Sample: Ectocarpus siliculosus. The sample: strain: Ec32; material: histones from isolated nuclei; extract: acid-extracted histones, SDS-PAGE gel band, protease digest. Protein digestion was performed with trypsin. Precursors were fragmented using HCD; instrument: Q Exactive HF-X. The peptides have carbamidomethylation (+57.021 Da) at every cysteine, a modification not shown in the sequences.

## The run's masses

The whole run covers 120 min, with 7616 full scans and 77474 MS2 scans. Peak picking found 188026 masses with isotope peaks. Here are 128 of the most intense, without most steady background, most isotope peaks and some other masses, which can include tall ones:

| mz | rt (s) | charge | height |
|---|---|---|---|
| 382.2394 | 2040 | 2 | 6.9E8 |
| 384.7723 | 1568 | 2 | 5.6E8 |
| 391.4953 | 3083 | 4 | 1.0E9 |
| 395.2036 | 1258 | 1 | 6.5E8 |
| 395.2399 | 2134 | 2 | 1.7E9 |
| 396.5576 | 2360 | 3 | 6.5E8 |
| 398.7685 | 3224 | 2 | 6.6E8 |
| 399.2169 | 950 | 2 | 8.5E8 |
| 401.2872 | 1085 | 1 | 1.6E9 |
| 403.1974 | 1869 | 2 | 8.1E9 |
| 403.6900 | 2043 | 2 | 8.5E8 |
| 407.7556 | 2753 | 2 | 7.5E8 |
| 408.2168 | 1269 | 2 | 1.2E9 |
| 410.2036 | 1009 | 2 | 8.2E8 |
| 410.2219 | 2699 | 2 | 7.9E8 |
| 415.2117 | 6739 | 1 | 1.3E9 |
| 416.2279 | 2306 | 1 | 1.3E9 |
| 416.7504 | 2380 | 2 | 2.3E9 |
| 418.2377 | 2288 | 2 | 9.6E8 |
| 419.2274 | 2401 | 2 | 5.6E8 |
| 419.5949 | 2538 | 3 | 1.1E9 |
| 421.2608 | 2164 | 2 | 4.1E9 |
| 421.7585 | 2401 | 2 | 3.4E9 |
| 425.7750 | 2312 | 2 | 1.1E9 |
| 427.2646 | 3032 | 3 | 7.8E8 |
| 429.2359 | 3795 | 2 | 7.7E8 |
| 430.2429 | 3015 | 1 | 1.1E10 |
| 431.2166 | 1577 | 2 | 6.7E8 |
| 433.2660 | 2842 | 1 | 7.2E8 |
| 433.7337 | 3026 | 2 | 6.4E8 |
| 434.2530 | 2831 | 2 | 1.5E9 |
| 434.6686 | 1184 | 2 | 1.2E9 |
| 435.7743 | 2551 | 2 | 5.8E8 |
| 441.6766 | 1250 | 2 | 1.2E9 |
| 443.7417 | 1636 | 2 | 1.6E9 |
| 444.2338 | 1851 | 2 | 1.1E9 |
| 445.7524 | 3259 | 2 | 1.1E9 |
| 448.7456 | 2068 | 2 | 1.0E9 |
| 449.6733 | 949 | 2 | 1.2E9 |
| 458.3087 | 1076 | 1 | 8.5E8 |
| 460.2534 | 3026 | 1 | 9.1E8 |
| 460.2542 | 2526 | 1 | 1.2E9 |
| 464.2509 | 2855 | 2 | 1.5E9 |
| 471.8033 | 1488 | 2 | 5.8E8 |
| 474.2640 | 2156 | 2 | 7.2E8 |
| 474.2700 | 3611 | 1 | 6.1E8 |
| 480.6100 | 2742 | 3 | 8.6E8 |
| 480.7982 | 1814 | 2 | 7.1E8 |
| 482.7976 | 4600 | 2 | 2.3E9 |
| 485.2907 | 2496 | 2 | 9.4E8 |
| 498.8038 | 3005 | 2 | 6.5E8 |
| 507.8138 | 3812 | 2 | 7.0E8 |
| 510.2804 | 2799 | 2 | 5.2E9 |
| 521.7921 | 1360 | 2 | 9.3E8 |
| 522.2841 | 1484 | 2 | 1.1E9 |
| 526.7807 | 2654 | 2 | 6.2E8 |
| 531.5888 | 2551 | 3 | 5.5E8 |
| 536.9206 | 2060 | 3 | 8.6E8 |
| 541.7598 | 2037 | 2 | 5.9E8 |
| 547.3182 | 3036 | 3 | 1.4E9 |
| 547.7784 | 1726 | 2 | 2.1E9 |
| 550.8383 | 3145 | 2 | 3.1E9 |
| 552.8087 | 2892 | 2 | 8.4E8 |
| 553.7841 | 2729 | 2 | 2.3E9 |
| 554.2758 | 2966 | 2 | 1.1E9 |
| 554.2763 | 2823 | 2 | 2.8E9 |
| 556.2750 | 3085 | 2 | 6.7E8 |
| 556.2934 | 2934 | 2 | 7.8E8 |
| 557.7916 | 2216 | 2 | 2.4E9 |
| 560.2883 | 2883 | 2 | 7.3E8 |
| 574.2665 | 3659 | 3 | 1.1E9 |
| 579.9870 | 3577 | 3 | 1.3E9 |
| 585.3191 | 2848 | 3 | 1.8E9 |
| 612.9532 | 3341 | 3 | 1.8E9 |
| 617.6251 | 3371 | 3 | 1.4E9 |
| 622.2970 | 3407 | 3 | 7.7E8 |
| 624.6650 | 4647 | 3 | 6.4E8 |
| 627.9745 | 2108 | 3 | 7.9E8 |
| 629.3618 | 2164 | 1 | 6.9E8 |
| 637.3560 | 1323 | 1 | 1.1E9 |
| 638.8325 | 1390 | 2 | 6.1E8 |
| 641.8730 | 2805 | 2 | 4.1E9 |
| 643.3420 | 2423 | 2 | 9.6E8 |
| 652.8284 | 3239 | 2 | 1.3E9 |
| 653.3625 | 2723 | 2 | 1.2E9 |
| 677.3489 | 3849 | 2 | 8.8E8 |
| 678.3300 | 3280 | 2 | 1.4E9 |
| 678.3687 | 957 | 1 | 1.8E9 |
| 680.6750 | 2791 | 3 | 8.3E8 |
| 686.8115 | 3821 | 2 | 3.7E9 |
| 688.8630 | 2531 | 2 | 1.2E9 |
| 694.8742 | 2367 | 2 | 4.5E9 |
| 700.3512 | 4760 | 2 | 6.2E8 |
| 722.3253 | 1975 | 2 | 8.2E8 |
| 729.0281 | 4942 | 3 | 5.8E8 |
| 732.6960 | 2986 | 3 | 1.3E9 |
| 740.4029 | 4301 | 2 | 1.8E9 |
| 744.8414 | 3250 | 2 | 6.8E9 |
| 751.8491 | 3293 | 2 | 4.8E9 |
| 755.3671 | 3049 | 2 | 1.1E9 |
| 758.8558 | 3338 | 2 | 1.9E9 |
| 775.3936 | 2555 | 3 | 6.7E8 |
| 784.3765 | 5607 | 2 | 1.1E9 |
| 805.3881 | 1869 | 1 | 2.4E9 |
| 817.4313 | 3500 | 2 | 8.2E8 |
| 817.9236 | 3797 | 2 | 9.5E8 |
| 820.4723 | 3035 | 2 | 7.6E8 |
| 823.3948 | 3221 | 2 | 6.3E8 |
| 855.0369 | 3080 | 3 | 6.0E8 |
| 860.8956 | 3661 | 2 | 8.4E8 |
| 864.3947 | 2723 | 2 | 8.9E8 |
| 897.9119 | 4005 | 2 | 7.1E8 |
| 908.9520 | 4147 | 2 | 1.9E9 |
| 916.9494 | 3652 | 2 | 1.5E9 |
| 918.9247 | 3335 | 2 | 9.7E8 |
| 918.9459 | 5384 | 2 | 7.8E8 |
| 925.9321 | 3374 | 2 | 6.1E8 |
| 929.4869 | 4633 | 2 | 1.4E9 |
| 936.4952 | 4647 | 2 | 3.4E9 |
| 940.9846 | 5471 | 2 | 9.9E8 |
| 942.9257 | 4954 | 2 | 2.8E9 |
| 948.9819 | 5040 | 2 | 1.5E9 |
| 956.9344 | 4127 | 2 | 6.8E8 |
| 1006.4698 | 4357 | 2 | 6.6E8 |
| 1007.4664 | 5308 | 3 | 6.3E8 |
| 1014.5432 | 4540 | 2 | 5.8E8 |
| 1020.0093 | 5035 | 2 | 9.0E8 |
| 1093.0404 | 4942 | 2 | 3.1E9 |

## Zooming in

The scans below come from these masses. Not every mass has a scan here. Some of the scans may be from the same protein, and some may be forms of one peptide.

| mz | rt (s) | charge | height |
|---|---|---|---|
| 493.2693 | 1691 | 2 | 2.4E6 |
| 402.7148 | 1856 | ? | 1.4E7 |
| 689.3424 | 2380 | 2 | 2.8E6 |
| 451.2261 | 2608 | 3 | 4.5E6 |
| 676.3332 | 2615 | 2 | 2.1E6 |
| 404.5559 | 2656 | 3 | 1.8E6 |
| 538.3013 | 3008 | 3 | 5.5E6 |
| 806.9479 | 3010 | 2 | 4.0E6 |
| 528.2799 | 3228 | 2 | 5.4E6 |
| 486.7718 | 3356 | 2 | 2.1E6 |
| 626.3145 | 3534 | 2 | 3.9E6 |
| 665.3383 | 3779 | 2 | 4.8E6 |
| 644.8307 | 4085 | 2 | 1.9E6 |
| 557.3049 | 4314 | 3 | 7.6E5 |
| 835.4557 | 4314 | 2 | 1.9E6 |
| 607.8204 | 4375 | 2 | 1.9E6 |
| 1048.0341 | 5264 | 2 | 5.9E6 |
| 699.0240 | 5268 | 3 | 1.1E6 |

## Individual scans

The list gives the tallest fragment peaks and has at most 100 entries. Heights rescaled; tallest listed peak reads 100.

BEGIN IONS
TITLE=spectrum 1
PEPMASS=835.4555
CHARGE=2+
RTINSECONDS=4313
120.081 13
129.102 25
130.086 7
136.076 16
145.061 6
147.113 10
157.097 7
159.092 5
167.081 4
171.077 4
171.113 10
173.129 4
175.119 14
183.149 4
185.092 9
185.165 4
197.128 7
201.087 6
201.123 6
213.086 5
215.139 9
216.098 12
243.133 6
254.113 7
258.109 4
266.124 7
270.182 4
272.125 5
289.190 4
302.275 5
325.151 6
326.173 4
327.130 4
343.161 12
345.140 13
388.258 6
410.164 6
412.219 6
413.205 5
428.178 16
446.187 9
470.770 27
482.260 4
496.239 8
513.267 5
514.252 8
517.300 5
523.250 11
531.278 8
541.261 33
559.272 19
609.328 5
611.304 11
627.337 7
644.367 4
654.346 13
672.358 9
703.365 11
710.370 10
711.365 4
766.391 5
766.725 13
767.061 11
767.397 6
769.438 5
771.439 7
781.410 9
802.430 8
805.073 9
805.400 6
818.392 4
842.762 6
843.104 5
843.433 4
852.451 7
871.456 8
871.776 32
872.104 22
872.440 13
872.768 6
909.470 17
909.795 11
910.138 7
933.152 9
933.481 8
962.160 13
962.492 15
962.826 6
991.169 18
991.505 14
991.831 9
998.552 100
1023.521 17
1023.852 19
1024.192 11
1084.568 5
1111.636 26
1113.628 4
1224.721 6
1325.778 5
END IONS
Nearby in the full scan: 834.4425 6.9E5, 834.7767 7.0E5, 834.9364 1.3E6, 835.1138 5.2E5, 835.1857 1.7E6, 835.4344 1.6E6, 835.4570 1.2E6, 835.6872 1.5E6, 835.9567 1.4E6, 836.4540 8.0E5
What each peak is:
y1	147.113
y3	289.190
y4	388.258
y5	517.300
y7	703.365
y8	802.430
y10	998.552
y11	1111.636
y12	1224.721
y13	1325.778
b2	145.061
b3	216.098
b4	345.140
b5	446.187
b6	559.272
b7	672.358
y1-H2O	129.102
y1-NH3	130.086
y2-NH3	201.123
b4-H2O	327.130
b5-H2O	428.178
b6-H2O	541.261
b7-H2O	654.346
a6	531.278
a7	644.367
int GAE	258.109
int PVVGE	482.260
int PVVGEE	611.304
First choice: SGAETLLPVVGEEVAAK [high, 99%]
From: tRNA Pseudouridine Synthase D domain-containing protein (PUS, D7G805)

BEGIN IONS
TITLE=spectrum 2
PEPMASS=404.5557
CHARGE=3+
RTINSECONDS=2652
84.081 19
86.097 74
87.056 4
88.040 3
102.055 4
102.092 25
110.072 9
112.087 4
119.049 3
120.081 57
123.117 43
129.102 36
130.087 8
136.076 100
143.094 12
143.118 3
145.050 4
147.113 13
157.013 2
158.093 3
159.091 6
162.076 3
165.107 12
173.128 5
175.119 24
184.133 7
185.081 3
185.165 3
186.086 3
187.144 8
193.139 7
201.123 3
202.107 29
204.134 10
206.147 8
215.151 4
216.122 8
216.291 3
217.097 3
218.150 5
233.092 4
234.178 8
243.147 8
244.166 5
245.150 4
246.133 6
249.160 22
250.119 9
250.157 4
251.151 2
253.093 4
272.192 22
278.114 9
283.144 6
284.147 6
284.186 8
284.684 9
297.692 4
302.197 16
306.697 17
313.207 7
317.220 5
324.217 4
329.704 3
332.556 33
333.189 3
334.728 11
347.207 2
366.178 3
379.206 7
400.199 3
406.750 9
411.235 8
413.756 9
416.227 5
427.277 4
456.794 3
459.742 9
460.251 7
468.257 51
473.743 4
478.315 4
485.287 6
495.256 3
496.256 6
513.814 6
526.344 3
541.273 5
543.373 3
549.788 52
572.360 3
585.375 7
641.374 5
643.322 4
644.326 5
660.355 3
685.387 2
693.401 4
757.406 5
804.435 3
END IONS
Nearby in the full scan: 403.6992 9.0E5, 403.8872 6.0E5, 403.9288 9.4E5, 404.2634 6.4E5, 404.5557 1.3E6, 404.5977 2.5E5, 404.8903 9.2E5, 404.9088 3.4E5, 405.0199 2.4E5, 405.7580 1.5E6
What each peak is:
y1	175.119
y4	543.373
y4++	272.192
y5++	329.704
y6++	411.235
y7++	468.257
y8++	549.788
y1-NH3	158.093
y3-NH3	427.277
y4-NH3	526.344
y5-NH3	641.374
y6-NH3	804.435
y7-NH3++	459.742
y8-NH3++	541.273
a2	249.160
L/I immonium	86.097
N immonium	87.056
D immonium	88.040
R-NH3 immonium	112.087
Y immonium	136.076
First choice: LYNYDVLRR [high, 99%]
From: Prefoldin subunit 3 (Esi_0063_0108, D7G5B3)

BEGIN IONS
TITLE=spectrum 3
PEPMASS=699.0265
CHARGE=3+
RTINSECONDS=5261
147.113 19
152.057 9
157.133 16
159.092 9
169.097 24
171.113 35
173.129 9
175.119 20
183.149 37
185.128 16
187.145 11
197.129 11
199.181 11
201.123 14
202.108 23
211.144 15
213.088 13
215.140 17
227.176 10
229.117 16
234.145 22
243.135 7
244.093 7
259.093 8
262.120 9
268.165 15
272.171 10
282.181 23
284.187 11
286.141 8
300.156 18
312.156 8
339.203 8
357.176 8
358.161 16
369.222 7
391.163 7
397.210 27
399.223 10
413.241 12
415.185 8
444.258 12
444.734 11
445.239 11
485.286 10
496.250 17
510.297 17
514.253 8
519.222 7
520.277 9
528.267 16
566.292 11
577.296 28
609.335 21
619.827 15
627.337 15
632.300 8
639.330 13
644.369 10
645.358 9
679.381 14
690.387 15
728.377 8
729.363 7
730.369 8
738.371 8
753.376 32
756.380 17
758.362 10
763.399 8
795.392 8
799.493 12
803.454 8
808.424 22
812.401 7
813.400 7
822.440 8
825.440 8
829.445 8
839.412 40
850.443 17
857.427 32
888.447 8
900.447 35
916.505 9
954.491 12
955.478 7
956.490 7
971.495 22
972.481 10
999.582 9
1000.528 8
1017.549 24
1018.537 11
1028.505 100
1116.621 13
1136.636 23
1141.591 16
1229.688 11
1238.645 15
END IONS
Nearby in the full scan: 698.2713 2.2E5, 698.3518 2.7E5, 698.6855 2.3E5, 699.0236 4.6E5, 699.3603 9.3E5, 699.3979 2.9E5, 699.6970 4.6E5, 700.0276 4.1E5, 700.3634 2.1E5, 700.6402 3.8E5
What each peak is:
y1	147.113
y2	234.145
y3	397.210
y4	510.297
y5	639.330
y6	753.376
y7	900.447
y8	971.495
y9	1028.505
y10	1141.591
y11	1238.645
y11++	619.827
b2	171.113
b4	399.223
b5	528.267
b6	627.337
b7	756.380
b8	857.427
b9	954.491
b7-H2O	738.371
b8-H2O	839.412
int PIG	268.165
int GVE	286.141
int PIGA	339.203
int NEL	357.176
int VEE	358.161
int FNE	391.163
int GVEE	415.185
First choice: LGVEEVETPIGAFNELYSK [high, 99%]
From: Prefoldin subunit 3 (Esi_0063_0108, D7G5B3)

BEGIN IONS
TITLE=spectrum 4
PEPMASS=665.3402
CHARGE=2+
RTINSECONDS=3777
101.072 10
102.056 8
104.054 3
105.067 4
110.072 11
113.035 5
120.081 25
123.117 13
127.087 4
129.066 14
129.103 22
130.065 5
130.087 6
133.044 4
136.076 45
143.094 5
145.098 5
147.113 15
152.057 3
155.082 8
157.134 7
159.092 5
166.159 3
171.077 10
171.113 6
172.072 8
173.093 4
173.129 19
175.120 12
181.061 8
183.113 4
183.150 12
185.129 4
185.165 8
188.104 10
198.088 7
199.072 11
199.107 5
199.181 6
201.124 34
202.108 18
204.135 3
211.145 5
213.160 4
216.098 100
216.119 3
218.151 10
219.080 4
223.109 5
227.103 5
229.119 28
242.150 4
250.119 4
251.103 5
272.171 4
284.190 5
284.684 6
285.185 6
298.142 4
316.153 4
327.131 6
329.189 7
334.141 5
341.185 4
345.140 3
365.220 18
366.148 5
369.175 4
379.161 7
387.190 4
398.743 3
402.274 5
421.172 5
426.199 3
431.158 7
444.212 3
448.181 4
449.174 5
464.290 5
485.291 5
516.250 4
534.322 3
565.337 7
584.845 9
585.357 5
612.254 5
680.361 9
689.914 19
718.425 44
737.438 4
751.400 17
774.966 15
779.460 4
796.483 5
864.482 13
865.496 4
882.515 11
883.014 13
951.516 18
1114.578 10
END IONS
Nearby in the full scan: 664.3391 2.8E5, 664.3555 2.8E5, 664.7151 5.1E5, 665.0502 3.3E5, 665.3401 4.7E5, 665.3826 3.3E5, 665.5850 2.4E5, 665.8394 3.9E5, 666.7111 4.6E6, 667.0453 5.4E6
What each peak is:
y1	147.113
y2	218.151
y3	365.220
y4	464.290
y5	565.337
y6	680.361
y7	751.400
y8	864.482
y9	951.516
y10	1114.578
b2	216.098
b3	379.161
y1-H2O	129.103
y1-NH3	130.087
y2-NH3	201.124
b2-H2O	198.088
b2-NH3	199.072
b4-H2O	448.181
a2	188.104
int DTV-H2O	298.142
int DTV	316.153
int SLAD	387.190
F immonium	120.081
Y immonium	136.076
First choice: TNYSLADTVFAK [high, 99%]
From: Prefoldin subunit 3 (Esi_0063_0108, D7G5B3)

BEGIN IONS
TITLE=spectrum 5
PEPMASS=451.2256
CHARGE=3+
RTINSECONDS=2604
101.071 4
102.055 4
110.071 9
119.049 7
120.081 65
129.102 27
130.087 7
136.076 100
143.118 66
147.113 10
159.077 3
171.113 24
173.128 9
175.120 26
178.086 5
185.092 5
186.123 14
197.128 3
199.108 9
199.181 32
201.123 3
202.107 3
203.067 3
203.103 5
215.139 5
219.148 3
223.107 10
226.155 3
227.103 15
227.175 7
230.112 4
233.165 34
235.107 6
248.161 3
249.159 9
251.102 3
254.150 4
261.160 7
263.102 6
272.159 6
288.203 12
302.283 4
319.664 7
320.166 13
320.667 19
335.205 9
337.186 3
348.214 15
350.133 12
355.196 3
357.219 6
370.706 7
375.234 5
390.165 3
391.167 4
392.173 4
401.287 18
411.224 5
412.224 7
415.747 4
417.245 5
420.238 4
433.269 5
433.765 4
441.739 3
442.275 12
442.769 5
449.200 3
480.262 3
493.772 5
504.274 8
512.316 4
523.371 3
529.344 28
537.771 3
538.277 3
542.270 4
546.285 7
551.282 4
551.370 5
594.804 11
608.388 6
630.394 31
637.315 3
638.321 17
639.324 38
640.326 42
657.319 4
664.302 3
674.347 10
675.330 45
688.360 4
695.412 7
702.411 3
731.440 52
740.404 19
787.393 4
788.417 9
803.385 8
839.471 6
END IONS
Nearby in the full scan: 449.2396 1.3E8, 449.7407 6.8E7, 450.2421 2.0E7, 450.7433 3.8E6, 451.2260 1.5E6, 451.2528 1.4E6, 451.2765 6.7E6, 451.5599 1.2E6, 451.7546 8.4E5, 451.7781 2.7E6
What each peak is:
y1	175.120
y3	375.234
y4	504.274
y6	740.404
y6++	370.706
y7	839.471
y7++	420.238
y8++	493.772
y9++	551.282
y10++	594.804
b2	251.102
y3-H2O	357.219
a2	223.107
int SDF	350.133
int SDFV	449.200
E immonium	102.055
H immonium	110.071
F immonium	120.081
Y immonium	136.076
First choice: YSDFVVHEVTR [high, 99%]
From: tRNA Pseudouridine Synthase D domain-containing protein (PUS, D7G805)
Likely co-fragmented peptide: GLTTQIIR/2 at m/z 451.28, with b2 171.113, b3 272.159, y2 288.203, y3 401.287, y4 529.344, y5 630.394, y6 731.440

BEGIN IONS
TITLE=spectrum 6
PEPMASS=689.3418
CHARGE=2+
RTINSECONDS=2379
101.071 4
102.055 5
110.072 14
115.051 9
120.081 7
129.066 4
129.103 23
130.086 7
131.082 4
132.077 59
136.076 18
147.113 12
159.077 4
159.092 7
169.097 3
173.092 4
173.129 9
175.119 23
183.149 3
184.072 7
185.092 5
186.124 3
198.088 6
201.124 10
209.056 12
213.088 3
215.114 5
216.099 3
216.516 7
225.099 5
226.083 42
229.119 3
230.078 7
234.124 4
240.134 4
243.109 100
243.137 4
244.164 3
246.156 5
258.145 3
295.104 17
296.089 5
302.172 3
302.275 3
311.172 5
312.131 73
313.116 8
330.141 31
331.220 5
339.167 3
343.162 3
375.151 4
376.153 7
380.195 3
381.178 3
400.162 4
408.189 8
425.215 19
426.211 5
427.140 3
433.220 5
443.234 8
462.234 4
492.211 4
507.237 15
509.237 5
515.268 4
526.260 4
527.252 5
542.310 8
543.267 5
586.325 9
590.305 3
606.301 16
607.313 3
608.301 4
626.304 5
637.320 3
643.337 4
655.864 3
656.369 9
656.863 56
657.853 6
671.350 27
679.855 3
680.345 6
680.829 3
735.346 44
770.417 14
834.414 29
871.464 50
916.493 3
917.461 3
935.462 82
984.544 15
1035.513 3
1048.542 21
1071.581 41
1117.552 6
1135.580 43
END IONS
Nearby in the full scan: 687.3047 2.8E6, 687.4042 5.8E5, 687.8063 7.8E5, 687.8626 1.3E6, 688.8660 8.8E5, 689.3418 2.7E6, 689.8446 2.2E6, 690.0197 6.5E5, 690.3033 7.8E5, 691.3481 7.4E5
What each peak is:
y1	175.119
y2	246.156
y4	507.237
y5	606.301
y6	735.346
y7	834.414
y8	935.462
y9	1048.542
y10	1135.580
b2	243.109
b3	330.141
b6	643.337
y4-CH4SO	443.234
y6-CH4SO	671.350
y7-CH4SO	770.417
y8-CH4SO	871.464
y9-CH4SO	984.544
y10-CH4SO	1071.581
b2-H2O	225.099
b2-NH3	226.083
b3-H2O	312.131
b3-NH3	313.116
b4-H2O	425.215
b5-H2O	526.260
b5-NH3	527.252
a2	215.114
p-H2O++	680.345
p-NH3++	680.829
int SI-CO	173.129
int QS-H2O	198.088
int SI	201.124
int QS	216.099
int VE	229.119
int SIT	302.172
int EVN	343.162
Q immonium	101.071
E immonium	102.055
First choice: NQSITVEVNM[Oxidation]AR [high, 99%]
From: Prefoldin subunit 3 (Esi_0063_0108, D7G5B3)

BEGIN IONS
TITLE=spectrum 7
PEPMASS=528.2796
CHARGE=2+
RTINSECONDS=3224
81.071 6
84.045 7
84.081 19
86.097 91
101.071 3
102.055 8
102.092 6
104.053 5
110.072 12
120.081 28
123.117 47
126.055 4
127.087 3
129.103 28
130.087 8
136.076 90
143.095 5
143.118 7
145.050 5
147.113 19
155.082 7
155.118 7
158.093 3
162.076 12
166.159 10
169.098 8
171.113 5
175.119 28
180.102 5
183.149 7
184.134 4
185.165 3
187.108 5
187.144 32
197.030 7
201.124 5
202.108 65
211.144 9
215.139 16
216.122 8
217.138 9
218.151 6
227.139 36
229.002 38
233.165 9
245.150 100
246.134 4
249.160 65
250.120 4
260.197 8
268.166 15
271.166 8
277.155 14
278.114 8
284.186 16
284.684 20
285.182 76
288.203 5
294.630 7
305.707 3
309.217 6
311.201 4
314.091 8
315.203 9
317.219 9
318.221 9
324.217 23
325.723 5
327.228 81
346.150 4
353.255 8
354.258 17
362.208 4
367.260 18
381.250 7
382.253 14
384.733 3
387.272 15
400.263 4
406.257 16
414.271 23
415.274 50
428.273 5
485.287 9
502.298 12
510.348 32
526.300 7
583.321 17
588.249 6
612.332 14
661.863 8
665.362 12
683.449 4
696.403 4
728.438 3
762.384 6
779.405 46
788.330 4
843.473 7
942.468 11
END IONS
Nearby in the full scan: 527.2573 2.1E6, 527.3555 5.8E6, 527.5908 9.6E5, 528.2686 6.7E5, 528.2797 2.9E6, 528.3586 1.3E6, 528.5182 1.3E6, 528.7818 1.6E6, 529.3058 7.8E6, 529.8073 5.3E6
What each peak is:
y1	175.119
y2	288.203
y3	387.272
y4	502.298
y5	665.362
y6	779.405
y7	942.468
b2	277.155
y1-NH3	158.093
y6-NH3	762.384
a2	249.160
L/I immonium	86.097
Y immonium	136.076
First choice: LYNYDVLR [high, 99%]
From: Prefoldin subunit 3 (Esi_0063_0108, D7G5B3)

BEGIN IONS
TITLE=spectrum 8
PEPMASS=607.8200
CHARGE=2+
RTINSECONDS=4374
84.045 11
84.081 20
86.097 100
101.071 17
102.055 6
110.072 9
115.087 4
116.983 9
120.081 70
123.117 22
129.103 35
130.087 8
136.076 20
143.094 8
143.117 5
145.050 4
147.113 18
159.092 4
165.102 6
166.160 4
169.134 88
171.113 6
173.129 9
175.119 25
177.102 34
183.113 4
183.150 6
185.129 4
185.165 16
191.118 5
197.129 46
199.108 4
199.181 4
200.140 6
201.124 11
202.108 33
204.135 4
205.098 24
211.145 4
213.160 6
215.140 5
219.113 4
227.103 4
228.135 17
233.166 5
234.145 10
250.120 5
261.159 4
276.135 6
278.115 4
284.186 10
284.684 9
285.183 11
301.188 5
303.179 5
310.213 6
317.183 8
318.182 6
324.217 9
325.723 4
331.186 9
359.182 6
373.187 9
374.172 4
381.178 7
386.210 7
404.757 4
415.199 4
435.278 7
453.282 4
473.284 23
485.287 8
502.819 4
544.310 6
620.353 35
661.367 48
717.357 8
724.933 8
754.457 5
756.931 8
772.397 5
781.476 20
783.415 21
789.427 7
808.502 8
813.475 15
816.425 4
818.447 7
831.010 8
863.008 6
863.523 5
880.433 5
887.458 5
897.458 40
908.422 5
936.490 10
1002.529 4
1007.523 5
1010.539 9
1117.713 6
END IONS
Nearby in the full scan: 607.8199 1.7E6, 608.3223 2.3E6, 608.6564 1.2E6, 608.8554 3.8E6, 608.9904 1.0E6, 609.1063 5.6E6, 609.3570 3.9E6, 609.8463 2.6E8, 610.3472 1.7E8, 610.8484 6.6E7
What each peak is:
y1	175.119
y2	303.179
y4	473.284
y5	620.353
y6	783.415
y7	897.458
y8	1010.539
b2	205.098
b3	318.182
y7-NH3	880.433
b4-NH3	415.199
a2	177.102
Q-NH3 immonium	84.045
L/I immonium	86.097
Q immonium	101.071
F immonium	120.081
Y immonium	136.076
First choice: GFINYFGLQR [high, 99%]
From: tRNA Pseudouridine Synthase D domain-containing protein (PUS, D7G805)
Likely co-fragmented peptide: TDKPFQVAFQPEFLR/3 at m/z 608.32, with y5 661.367, b6 717.357, y6 789.427, b7 816.425, b8 887.458, y7 936.490

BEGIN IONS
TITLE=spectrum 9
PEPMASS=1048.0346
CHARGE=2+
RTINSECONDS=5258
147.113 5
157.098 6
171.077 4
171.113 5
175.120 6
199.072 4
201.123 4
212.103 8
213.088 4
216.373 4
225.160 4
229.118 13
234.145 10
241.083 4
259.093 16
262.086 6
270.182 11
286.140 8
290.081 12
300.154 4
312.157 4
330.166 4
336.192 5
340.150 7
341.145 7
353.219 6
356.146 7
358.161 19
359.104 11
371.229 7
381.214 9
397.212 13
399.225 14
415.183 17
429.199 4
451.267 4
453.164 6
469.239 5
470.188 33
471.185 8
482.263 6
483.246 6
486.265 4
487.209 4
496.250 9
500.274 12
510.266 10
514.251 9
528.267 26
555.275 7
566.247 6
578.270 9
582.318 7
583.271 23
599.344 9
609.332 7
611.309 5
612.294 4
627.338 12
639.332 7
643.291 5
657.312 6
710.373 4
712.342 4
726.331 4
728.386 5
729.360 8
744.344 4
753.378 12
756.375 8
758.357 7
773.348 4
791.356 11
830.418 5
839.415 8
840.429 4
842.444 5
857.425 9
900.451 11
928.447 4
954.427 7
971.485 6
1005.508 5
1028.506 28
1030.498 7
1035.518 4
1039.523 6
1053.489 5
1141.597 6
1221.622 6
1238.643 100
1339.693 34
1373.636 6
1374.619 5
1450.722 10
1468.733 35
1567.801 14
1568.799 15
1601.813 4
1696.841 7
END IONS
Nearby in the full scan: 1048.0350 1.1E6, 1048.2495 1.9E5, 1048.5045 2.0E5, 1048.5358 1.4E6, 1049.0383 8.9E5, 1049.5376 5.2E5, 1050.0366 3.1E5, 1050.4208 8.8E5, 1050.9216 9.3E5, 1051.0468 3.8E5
Same neutral mass as scan 3, in a different charge state and at about the same time. Recurring here: scan 3's y3, y5, y6, y7, y8, y9, y10 and y11.
What each peak is:
y1	147.113
y2	234.145
y3	397.212
y5	639.332
y6	753.378
y7	900.451
y8	971.485
y9	1028.506
y10	1141.597
y11	1238.643
y12	1339.693
y13	1468.733
y14	1567.801
y15	1696.841
b2	171.113
b3	270.182
b4	399.225
b5	528.267
b6	627.338
b7	756.375
b8	857.425
y11-NH3	1221.622
y11-NH3++	611.309
y13-H2O	1450.722
b4-H2O	381.214
b8-H2O	839.415
a4	371.229
a5	500.274
a6	599.344
a7	728.386
p-NH3++	1039.523
int GV	157.098
int VE-CO	201.123
int VE	229.118
int EE-H2O	241.083
int EE	259.093
int GVE	286.140
int VET-H2O	312.157
int VET	330.166
int VEE-H2O	340.150
int VEE	358.161
int GVEE	415.183
y14 isotope	1568.799
First choice: LGVEEVETPIGAFNELYSK [high, 99%]
From: Prefoldin subunit 3 (Esi_0063_0108, D7G5B3)

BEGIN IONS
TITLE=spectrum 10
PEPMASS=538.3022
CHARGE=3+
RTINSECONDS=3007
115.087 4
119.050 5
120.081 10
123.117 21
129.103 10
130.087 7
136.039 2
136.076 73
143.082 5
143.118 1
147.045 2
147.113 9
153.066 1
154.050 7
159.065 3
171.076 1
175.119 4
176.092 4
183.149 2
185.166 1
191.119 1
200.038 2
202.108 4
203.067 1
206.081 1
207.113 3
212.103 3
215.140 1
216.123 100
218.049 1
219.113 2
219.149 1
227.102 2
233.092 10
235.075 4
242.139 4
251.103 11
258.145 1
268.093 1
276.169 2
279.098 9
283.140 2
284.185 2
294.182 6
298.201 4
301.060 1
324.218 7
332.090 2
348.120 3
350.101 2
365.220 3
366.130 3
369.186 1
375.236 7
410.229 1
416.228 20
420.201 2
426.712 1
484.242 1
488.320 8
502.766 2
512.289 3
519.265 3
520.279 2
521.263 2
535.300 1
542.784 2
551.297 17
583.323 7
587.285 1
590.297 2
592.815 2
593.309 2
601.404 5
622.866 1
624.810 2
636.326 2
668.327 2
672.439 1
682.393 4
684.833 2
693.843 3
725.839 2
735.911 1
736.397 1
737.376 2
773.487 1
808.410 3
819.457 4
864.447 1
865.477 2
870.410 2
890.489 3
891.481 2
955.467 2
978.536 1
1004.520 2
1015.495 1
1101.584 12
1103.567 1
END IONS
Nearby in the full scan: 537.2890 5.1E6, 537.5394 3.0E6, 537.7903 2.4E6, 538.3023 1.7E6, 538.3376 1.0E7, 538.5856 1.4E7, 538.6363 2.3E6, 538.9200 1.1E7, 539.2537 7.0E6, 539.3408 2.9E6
What each peak is:
y1	175.119
y2	276.169
y3	375.236
y4	488.320
y5	601.404
y6	672.439
y7	773.487
y11++	622.866
y13++	735.911
b2	143.082
a2	115.087
First choice: AAPEKEVDTALLVTR [fairly high, 90%]
From: Prefoldin subunit 3 (Esi_0063_0108, D7G5B3)
Likely co-fragmented peptide: YDSM[Oxidation]PNAHVAFAFK/3 at m/z 538.59, with y1 147.113, b2 279.098, y2 294.182, y3 365.220, b3 366.130, y4 512.289, y5 583.323, y6 682.393, y7 819.457, y8 890.489, y10 1101.584

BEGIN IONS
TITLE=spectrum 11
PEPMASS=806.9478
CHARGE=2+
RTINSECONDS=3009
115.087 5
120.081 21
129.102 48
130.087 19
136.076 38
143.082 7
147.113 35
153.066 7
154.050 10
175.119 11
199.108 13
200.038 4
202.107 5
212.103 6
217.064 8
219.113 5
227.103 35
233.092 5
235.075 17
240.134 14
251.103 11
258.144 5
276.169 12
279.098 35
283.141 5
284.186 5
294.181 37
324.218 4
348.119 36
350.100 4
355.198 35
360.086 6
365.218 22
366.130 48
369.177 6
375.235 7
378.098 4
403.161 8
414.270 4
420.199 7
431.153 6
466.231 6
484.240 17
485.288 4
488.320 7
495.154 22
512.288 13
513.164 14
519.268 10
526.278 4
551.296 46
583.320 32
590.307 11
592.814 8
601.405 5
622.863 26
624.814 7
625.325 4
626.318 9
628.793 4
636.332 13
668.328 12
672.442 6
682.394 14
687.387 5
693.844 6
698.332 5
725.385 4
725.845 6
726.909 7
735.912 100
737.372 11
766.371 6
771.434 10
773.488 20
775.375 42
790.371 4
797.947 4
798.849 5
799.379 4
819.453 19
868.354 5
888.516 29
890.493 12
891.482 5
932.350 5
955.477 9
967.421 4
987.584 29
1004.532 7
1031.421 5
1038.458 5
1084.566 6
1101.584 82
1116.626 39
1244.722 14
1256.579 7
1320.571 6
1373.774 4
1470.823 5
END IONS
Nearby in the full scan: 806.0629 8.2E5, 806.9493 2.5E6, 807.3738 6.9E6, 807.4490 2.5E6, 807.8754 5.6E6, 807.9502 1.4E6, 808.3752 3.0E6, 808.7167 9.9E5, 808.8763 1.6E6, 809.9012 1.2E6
The same neutral mass as scan 10, in a different charge state and at about the same time. Recurring here: scan 10's y2, y3, y4, y5, y6, y7, y11++ and y13++.
What each peak is:
y1	175.119
y2	276.169
y3	375.235
y4	488.320
y5	601.405
y6	672.442
y7	773.488
y8	888.516
y9	987.584
y10	1116.626
y11	1244.722
y11++	622.863
y12	1373.774
y12++	687.387
y13	1470.823
y13++	735.912
y14++	771.434
b2	143.082
b3	240.134
b4	369.177
b6	626.318
b7	725.385
y9-H2O++	485.288
y13-H2O++	726.909
a2	115.087
p-H2O++	797.947
int PEK	355.198
int PEKE	484.240
int PEKEVD	698.332
First choice: AAPEKEVDTALLVTR [high, 99%]
From: Prefoldin subunit 3 (Esi_0063_0108, D7G5B3)
Likely co-fragmented peptide: YDSM[Oxidation]PNAHVAFAFK/2 at m/z 807.37, with y1 147.113, b2 279.098, y2 294.181, y3 365.218, b3 366.130, y4 512.288, b4 513.164, y5 583.320, y6 682.394, y7 819.453, y8 890.493, y9 1004.532, b9 1031.421, y10 1101.584, b12 1320.571

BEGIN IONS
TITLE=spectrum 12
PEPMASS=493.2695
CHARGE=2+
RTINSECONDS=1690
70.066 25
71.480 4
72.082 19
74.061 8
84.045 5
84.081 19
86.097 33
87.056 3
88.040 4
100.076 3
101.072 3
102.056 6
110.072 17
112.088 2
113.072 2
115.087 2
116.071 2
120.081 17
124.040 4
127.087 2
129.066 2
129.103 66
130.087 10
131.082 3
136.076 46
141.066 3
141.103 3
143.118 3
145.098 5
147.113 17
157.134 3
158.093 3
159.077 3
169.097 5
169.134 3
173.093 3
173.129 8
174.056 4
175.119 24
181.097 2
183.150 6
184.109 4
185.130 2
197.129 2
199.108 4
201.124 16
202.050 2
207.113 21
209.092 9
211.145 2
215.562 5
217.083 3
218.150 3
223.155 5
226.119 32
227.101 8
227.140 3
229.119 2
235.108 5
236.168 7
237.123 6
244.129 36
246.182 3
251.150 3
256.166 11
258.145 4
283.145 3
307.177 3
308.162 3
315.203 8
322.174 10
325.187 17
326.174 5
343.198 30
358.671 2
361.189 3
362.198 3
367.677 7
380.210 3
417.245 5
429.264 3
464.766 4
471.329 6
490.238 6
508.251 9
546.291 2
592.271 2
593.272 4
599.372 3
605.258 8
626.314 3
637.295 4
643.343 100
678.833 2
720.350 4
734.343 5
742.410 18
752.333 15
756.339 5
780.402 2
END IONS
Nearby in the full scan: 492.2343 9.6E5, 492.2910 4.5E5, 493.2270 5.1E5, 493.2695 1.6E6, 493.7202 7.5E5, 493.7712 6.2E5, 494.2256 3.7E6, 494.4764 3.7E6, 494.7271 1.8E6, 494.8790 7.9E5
What each peak is:
y1	175.119
y3	417.245
y4	546.291
y5	643.343
y5++	322.174
y6	742.410
b2	244.129
b3	343.198
y1-NH3	158.093
y5-NH3	626.314
b2-H2O	226.119
b2-NH3	227.101
b3-H2O	325.187
b3-NH3	326.174
a1	88.040
a3	315.203
int VP-CO	169.134
int VP	197.129
P immonium	70.066
V immonium	72.082
E-H2O immonium	84.045
K-NH3 immonium	84.081
L/I immonium	86.097
E immonium	102.056
R-NH3 immonium	112.088
First choice: DKVPEIER [high, 98%]
From: Prefoldin subunit 3 (Esi_0063_0108, D7G5B3)

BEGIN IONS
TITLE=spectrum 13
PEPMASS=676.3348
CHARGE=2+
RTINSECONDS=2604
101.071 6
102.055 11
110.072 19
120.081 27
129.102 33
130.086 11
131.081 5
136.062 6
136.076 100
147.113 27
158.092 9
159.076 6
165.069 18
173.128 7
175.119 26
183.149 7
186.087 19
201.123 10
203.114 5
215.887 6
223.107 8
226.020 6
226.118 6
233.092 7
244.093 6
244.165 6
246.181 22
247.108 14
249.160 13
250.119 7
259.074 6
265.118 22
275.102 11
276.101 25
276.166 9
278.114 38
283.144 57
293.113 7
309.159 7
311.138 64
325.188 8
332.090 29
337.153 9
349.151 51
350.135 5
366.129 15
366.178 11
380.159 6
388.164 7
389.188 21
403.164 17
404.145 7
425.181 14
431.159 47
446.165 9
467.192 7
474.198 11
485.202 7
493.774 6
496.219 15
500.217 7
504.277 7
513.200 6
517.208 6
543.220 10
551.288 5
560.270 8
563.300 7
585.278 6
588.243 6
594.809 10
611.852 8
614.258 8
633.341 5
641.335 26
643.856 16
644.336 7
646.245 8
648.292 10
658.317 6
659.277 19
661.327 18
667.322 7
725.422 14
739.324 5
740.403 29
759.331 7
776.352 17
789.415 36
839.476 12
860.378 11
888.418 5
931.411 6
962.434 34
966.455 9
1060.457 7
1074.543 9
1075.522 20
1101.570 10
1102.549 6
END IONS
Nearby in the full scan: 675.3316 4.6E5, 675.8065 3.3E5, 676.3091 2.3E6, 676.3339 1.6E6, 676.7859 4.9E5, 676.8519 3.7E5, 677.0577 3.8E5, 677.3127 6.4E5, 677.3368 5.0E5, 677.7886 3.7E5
The same neutral mass as scan 5, in a different charge state and at about the same time. Shared peaks include that scan's y1, y4, y6, y7, y8++, y9++ and y10++.
What each peak is:
y1	175.119
y2	276.166
y4	504.277
y5	641.335
y6	740.403
y7	839.476
y8++	493.774
y9	1101.570
y9++	551.288
y10++	594.809
b3	366.129
b4	513.200
y1-NH3	158.092
b2-H2O	233.092
a2	223.107
a4	485.202
p-H2O++	667.322
int SDF	350.135
int VHE	366.178
E immonium	102.055
H immonium	110.072
F immonium	120.081
Y immonium	136.076
First choice: YSDFVVHEVTR [high, 99%]
From: tRNA Pseudouridine Synthase D domain-containing protein (PUS, D7G805)
Likely co-fragmented peptide: M[Oxidation]QIWDTAGQER/2 at m/z 675.81, with b2 276.101, b3 389.188, y6 661.327, y7 776.352, y8 962.434, y9 1075.522

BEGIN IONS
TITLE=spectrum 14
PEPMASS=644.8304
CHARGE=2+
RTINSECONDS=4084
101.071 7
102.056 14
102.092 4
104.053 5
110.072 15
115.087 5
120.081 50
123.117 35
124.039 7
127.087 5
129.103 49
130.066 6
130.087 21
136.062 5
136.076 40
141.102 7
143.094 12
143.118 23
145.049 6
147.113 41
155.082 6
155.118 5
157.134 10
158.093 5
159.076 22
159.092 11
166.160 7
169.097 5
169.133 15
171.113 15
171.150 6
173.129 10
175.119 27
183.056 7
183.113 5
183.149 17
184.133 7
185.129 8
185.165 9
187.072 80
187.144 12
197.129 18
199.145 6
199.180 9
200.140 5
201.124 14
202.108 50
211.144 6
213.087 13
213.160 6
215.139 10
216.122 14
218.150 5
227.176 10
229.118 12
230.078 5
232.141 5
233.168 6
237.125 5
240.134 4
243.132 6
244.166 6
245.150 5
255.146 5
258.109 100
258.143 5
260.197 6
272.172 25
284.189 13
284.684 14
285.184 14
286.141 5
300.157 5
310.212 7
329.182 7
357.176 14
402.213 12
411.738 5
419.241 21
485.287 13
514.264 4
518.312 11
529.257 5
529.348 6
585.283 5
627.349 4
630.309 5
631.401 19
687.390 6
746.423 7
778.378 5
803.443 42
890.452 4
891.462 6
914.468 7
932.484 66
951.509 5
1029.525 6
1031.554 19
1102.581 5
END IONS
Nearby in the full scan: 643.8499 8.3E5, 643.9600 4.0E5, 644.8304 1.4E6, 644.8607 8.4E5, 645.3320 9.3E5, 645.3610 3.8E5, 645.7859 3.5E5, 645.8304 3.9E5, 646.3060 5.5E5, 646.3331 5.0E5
What each peak is:
y1	175.119
y2	272.172
y3	419.241
y4	518.312
y6	746.423
y7	803.443
y8	932.484
y9	1031.554
b2	187.072
b3	258.109
b4	357.176
y1-NH3	158.093
y2-NH3	255.146
y3-NH3	402.213
y8-H2O	914.468
a2	159.076
a4	329.182
int VEG	286.141
int AVE	300.157
E immonium	102.056
F immonium	120.081
First choice: DAAVEGDLVFPR [high, 99%]
From: tRNA Pseudouridine Synthase D domain-containing protein (PUS, D7G805)

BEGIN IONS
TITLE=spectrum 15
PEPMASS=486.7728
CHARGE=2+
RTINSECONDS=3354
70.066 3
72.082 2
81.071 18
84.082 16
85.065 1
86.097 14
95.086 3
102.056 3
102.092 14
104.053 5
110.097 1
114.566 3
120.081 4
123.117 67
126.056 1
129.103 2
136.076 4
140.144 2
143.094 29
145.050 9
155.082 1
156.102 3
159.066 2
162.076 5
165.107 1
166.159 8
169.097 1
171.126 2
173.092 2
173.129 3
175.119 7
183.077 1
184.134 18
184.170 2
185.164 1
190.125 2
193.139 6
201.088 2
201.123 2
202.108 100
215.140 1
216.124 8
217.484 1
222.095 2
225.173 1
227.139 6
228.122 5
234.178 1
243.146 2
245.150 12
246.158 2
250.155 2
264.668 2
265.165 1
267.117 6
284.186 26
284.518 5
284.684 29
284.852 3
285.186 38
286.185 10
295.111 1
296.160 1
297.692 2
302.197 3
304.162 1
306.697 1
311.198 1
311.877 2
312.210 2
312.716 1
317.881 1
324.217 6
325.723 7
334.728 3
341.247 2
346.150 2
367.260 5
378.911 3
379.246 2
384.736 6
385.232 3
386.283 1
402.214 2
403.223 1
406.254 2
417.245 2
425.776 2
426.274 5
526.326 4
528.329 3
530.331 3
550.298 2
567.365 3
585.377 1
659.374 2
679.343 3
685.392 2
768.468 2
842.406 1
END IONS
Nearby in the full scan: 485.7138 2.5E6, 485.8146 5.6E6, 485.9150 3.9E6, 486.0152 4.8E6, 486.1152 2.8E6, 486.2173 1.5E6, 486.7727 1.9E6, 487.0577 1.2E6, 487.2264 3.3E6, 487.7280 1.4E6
What each peak is:
y1	175.119
y2	304.162
y3	417.245
y4	530.331
y5	659.374
b2	201.088
b2-H2O	183.077
b3-H2O	296.160
a1	102.056
a2	173.092
L/I immonium	86.097
First choice: EALELLER [fairly high, 85%]; other [very low, 15%]
From: Prefoldin subunit 3 (Esi_0063_0108, D7G5B3)

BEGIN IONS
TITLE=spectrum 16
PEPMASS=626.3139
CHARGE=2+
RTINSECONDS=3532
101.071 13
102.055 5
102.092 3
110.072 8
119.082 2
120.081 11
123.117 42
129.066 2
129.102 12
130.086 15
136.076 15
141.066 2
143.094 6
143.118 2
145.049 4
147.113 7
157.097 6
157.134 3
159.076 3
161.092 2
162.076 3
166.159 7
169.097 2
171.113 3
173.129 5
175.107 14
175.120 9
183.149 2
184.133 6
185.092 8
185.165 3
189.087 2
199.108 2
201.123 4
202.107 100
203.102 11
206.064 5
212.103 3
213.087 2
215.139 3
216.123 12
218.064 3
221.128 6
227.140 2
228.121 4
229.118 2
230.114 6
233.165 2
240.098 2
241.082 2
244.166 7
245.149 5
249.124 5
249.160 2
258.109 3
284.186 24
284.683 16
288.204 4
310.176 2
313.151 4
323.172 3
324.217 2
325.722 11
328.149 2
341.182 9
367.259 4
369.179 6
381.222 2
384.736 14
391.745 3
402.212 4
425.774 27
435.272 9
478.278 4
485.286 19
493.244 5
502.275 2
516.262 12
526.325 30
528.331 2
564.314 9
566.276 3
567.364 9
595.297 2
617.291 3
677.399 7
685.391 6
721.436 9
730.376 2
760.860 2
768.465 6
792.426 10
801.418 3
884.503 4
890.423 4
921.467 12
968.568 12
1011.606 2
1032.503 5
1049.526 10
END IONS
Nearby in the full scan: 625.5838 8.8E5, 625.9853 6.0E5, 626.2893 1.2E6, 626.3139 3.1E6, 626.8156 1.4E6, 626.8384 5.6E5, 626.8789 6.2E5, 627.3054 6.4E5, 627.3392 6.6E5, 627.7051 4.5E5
What each peak is:
y1	175.120
y2	288.204
y3	435.272
y4	564.314
y5	677.399
y6	792.426
y7	921.467
y8	1049.526
b2	203.102
y8-NH3	1032.503
y8-H2O++	516.262
b2-H2O	185.092
b3-H2O	313.151
a2	175.107
Q immonium	101.071
E immonium	102.055
F immonium	120.081
First choice: TTQEDLEFLR [high, 99%]
From: Prefoldin subunit 3 (Esi_0063_0108, D7G5B3)

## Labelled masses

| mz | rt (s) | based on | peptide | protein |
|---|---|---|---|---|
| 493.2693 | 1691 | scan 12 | DKVPEIER | Prefoldin subunit 3 (D7G5B3) |
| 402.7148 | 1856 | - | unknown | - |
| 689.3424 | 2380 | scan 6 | NQSITVEVNM[Oxidation]AR | Prefoldin subunit 3 (D7G5B3) |
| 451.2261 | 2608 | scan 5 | YSDFVVHEVTR | PUS |
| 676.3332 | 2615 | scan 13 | YSDFVVHEVTR | PUS |
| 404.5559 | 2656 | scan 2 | LYNYDVLRR | Prefoldin subunit 3 (D7G5B3) |
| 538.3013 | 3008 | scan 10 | AAPEKEVDTALLVTR | Prefoldin subunit 3 (D7G5B3) |
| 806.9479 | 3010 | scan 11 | AAPEKEVDTALLVTR | Prefoldin subunit 3 (D7G5B3) |
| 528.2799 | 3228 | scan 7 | LYNYDVLR | Prefoldin subunit 3 (D7G5B3) |
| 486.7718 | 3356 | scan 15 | EALELLER | Prefoldin subunit 3 (D7G5B3) |
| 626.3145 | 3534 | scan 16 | TTQEDLEFLR | Prefoldin subunit 3 (D7G5B3) |
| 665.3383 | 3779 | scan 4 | TNYSLADTVFAK | Prefoldin subunit 3 (D7G5B3) |
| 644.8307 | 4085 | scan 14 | DAAVEGDLVFPR | PUS |
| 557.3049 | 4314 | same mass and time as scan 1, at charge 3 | SGAETLLPVVGEEVAAK | PUS |
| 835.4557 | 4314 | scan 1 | SGAETLLPVVGEEVAAK | PUS |
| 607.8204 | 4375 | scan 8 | GFINYFGLQR | PUS |
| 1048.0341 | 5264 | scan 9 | LGVEEVETPIGAFNELYSK | Prefoldin subunit 3 (D7G5B3) |
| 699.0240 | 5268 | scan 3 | LGVEEVETPIGAFNELYSK | Prefoldin subunit 3 (D7G5B3) |

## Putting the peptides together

- Scans 1, 5, 8, 13 and 14: 4 peptides of tRNA Pseudouridine Synthase D domain-containing protein (PUS, D7G805). These scans cover residues 31-41, 176-192, 557-566 and 685-696 of its 1011 residues.
- Scans 2, 3, 4, 6, 7, 9, 10, 11, 12, 15 and 16: 9 peptides of Prefoldin subunit 3 (Esi_0063_0108, D7G5B3). These scans cover residues 9-23, 45-63, 80-87, 107-118, 143-150 and 161-191 of its 208 residues.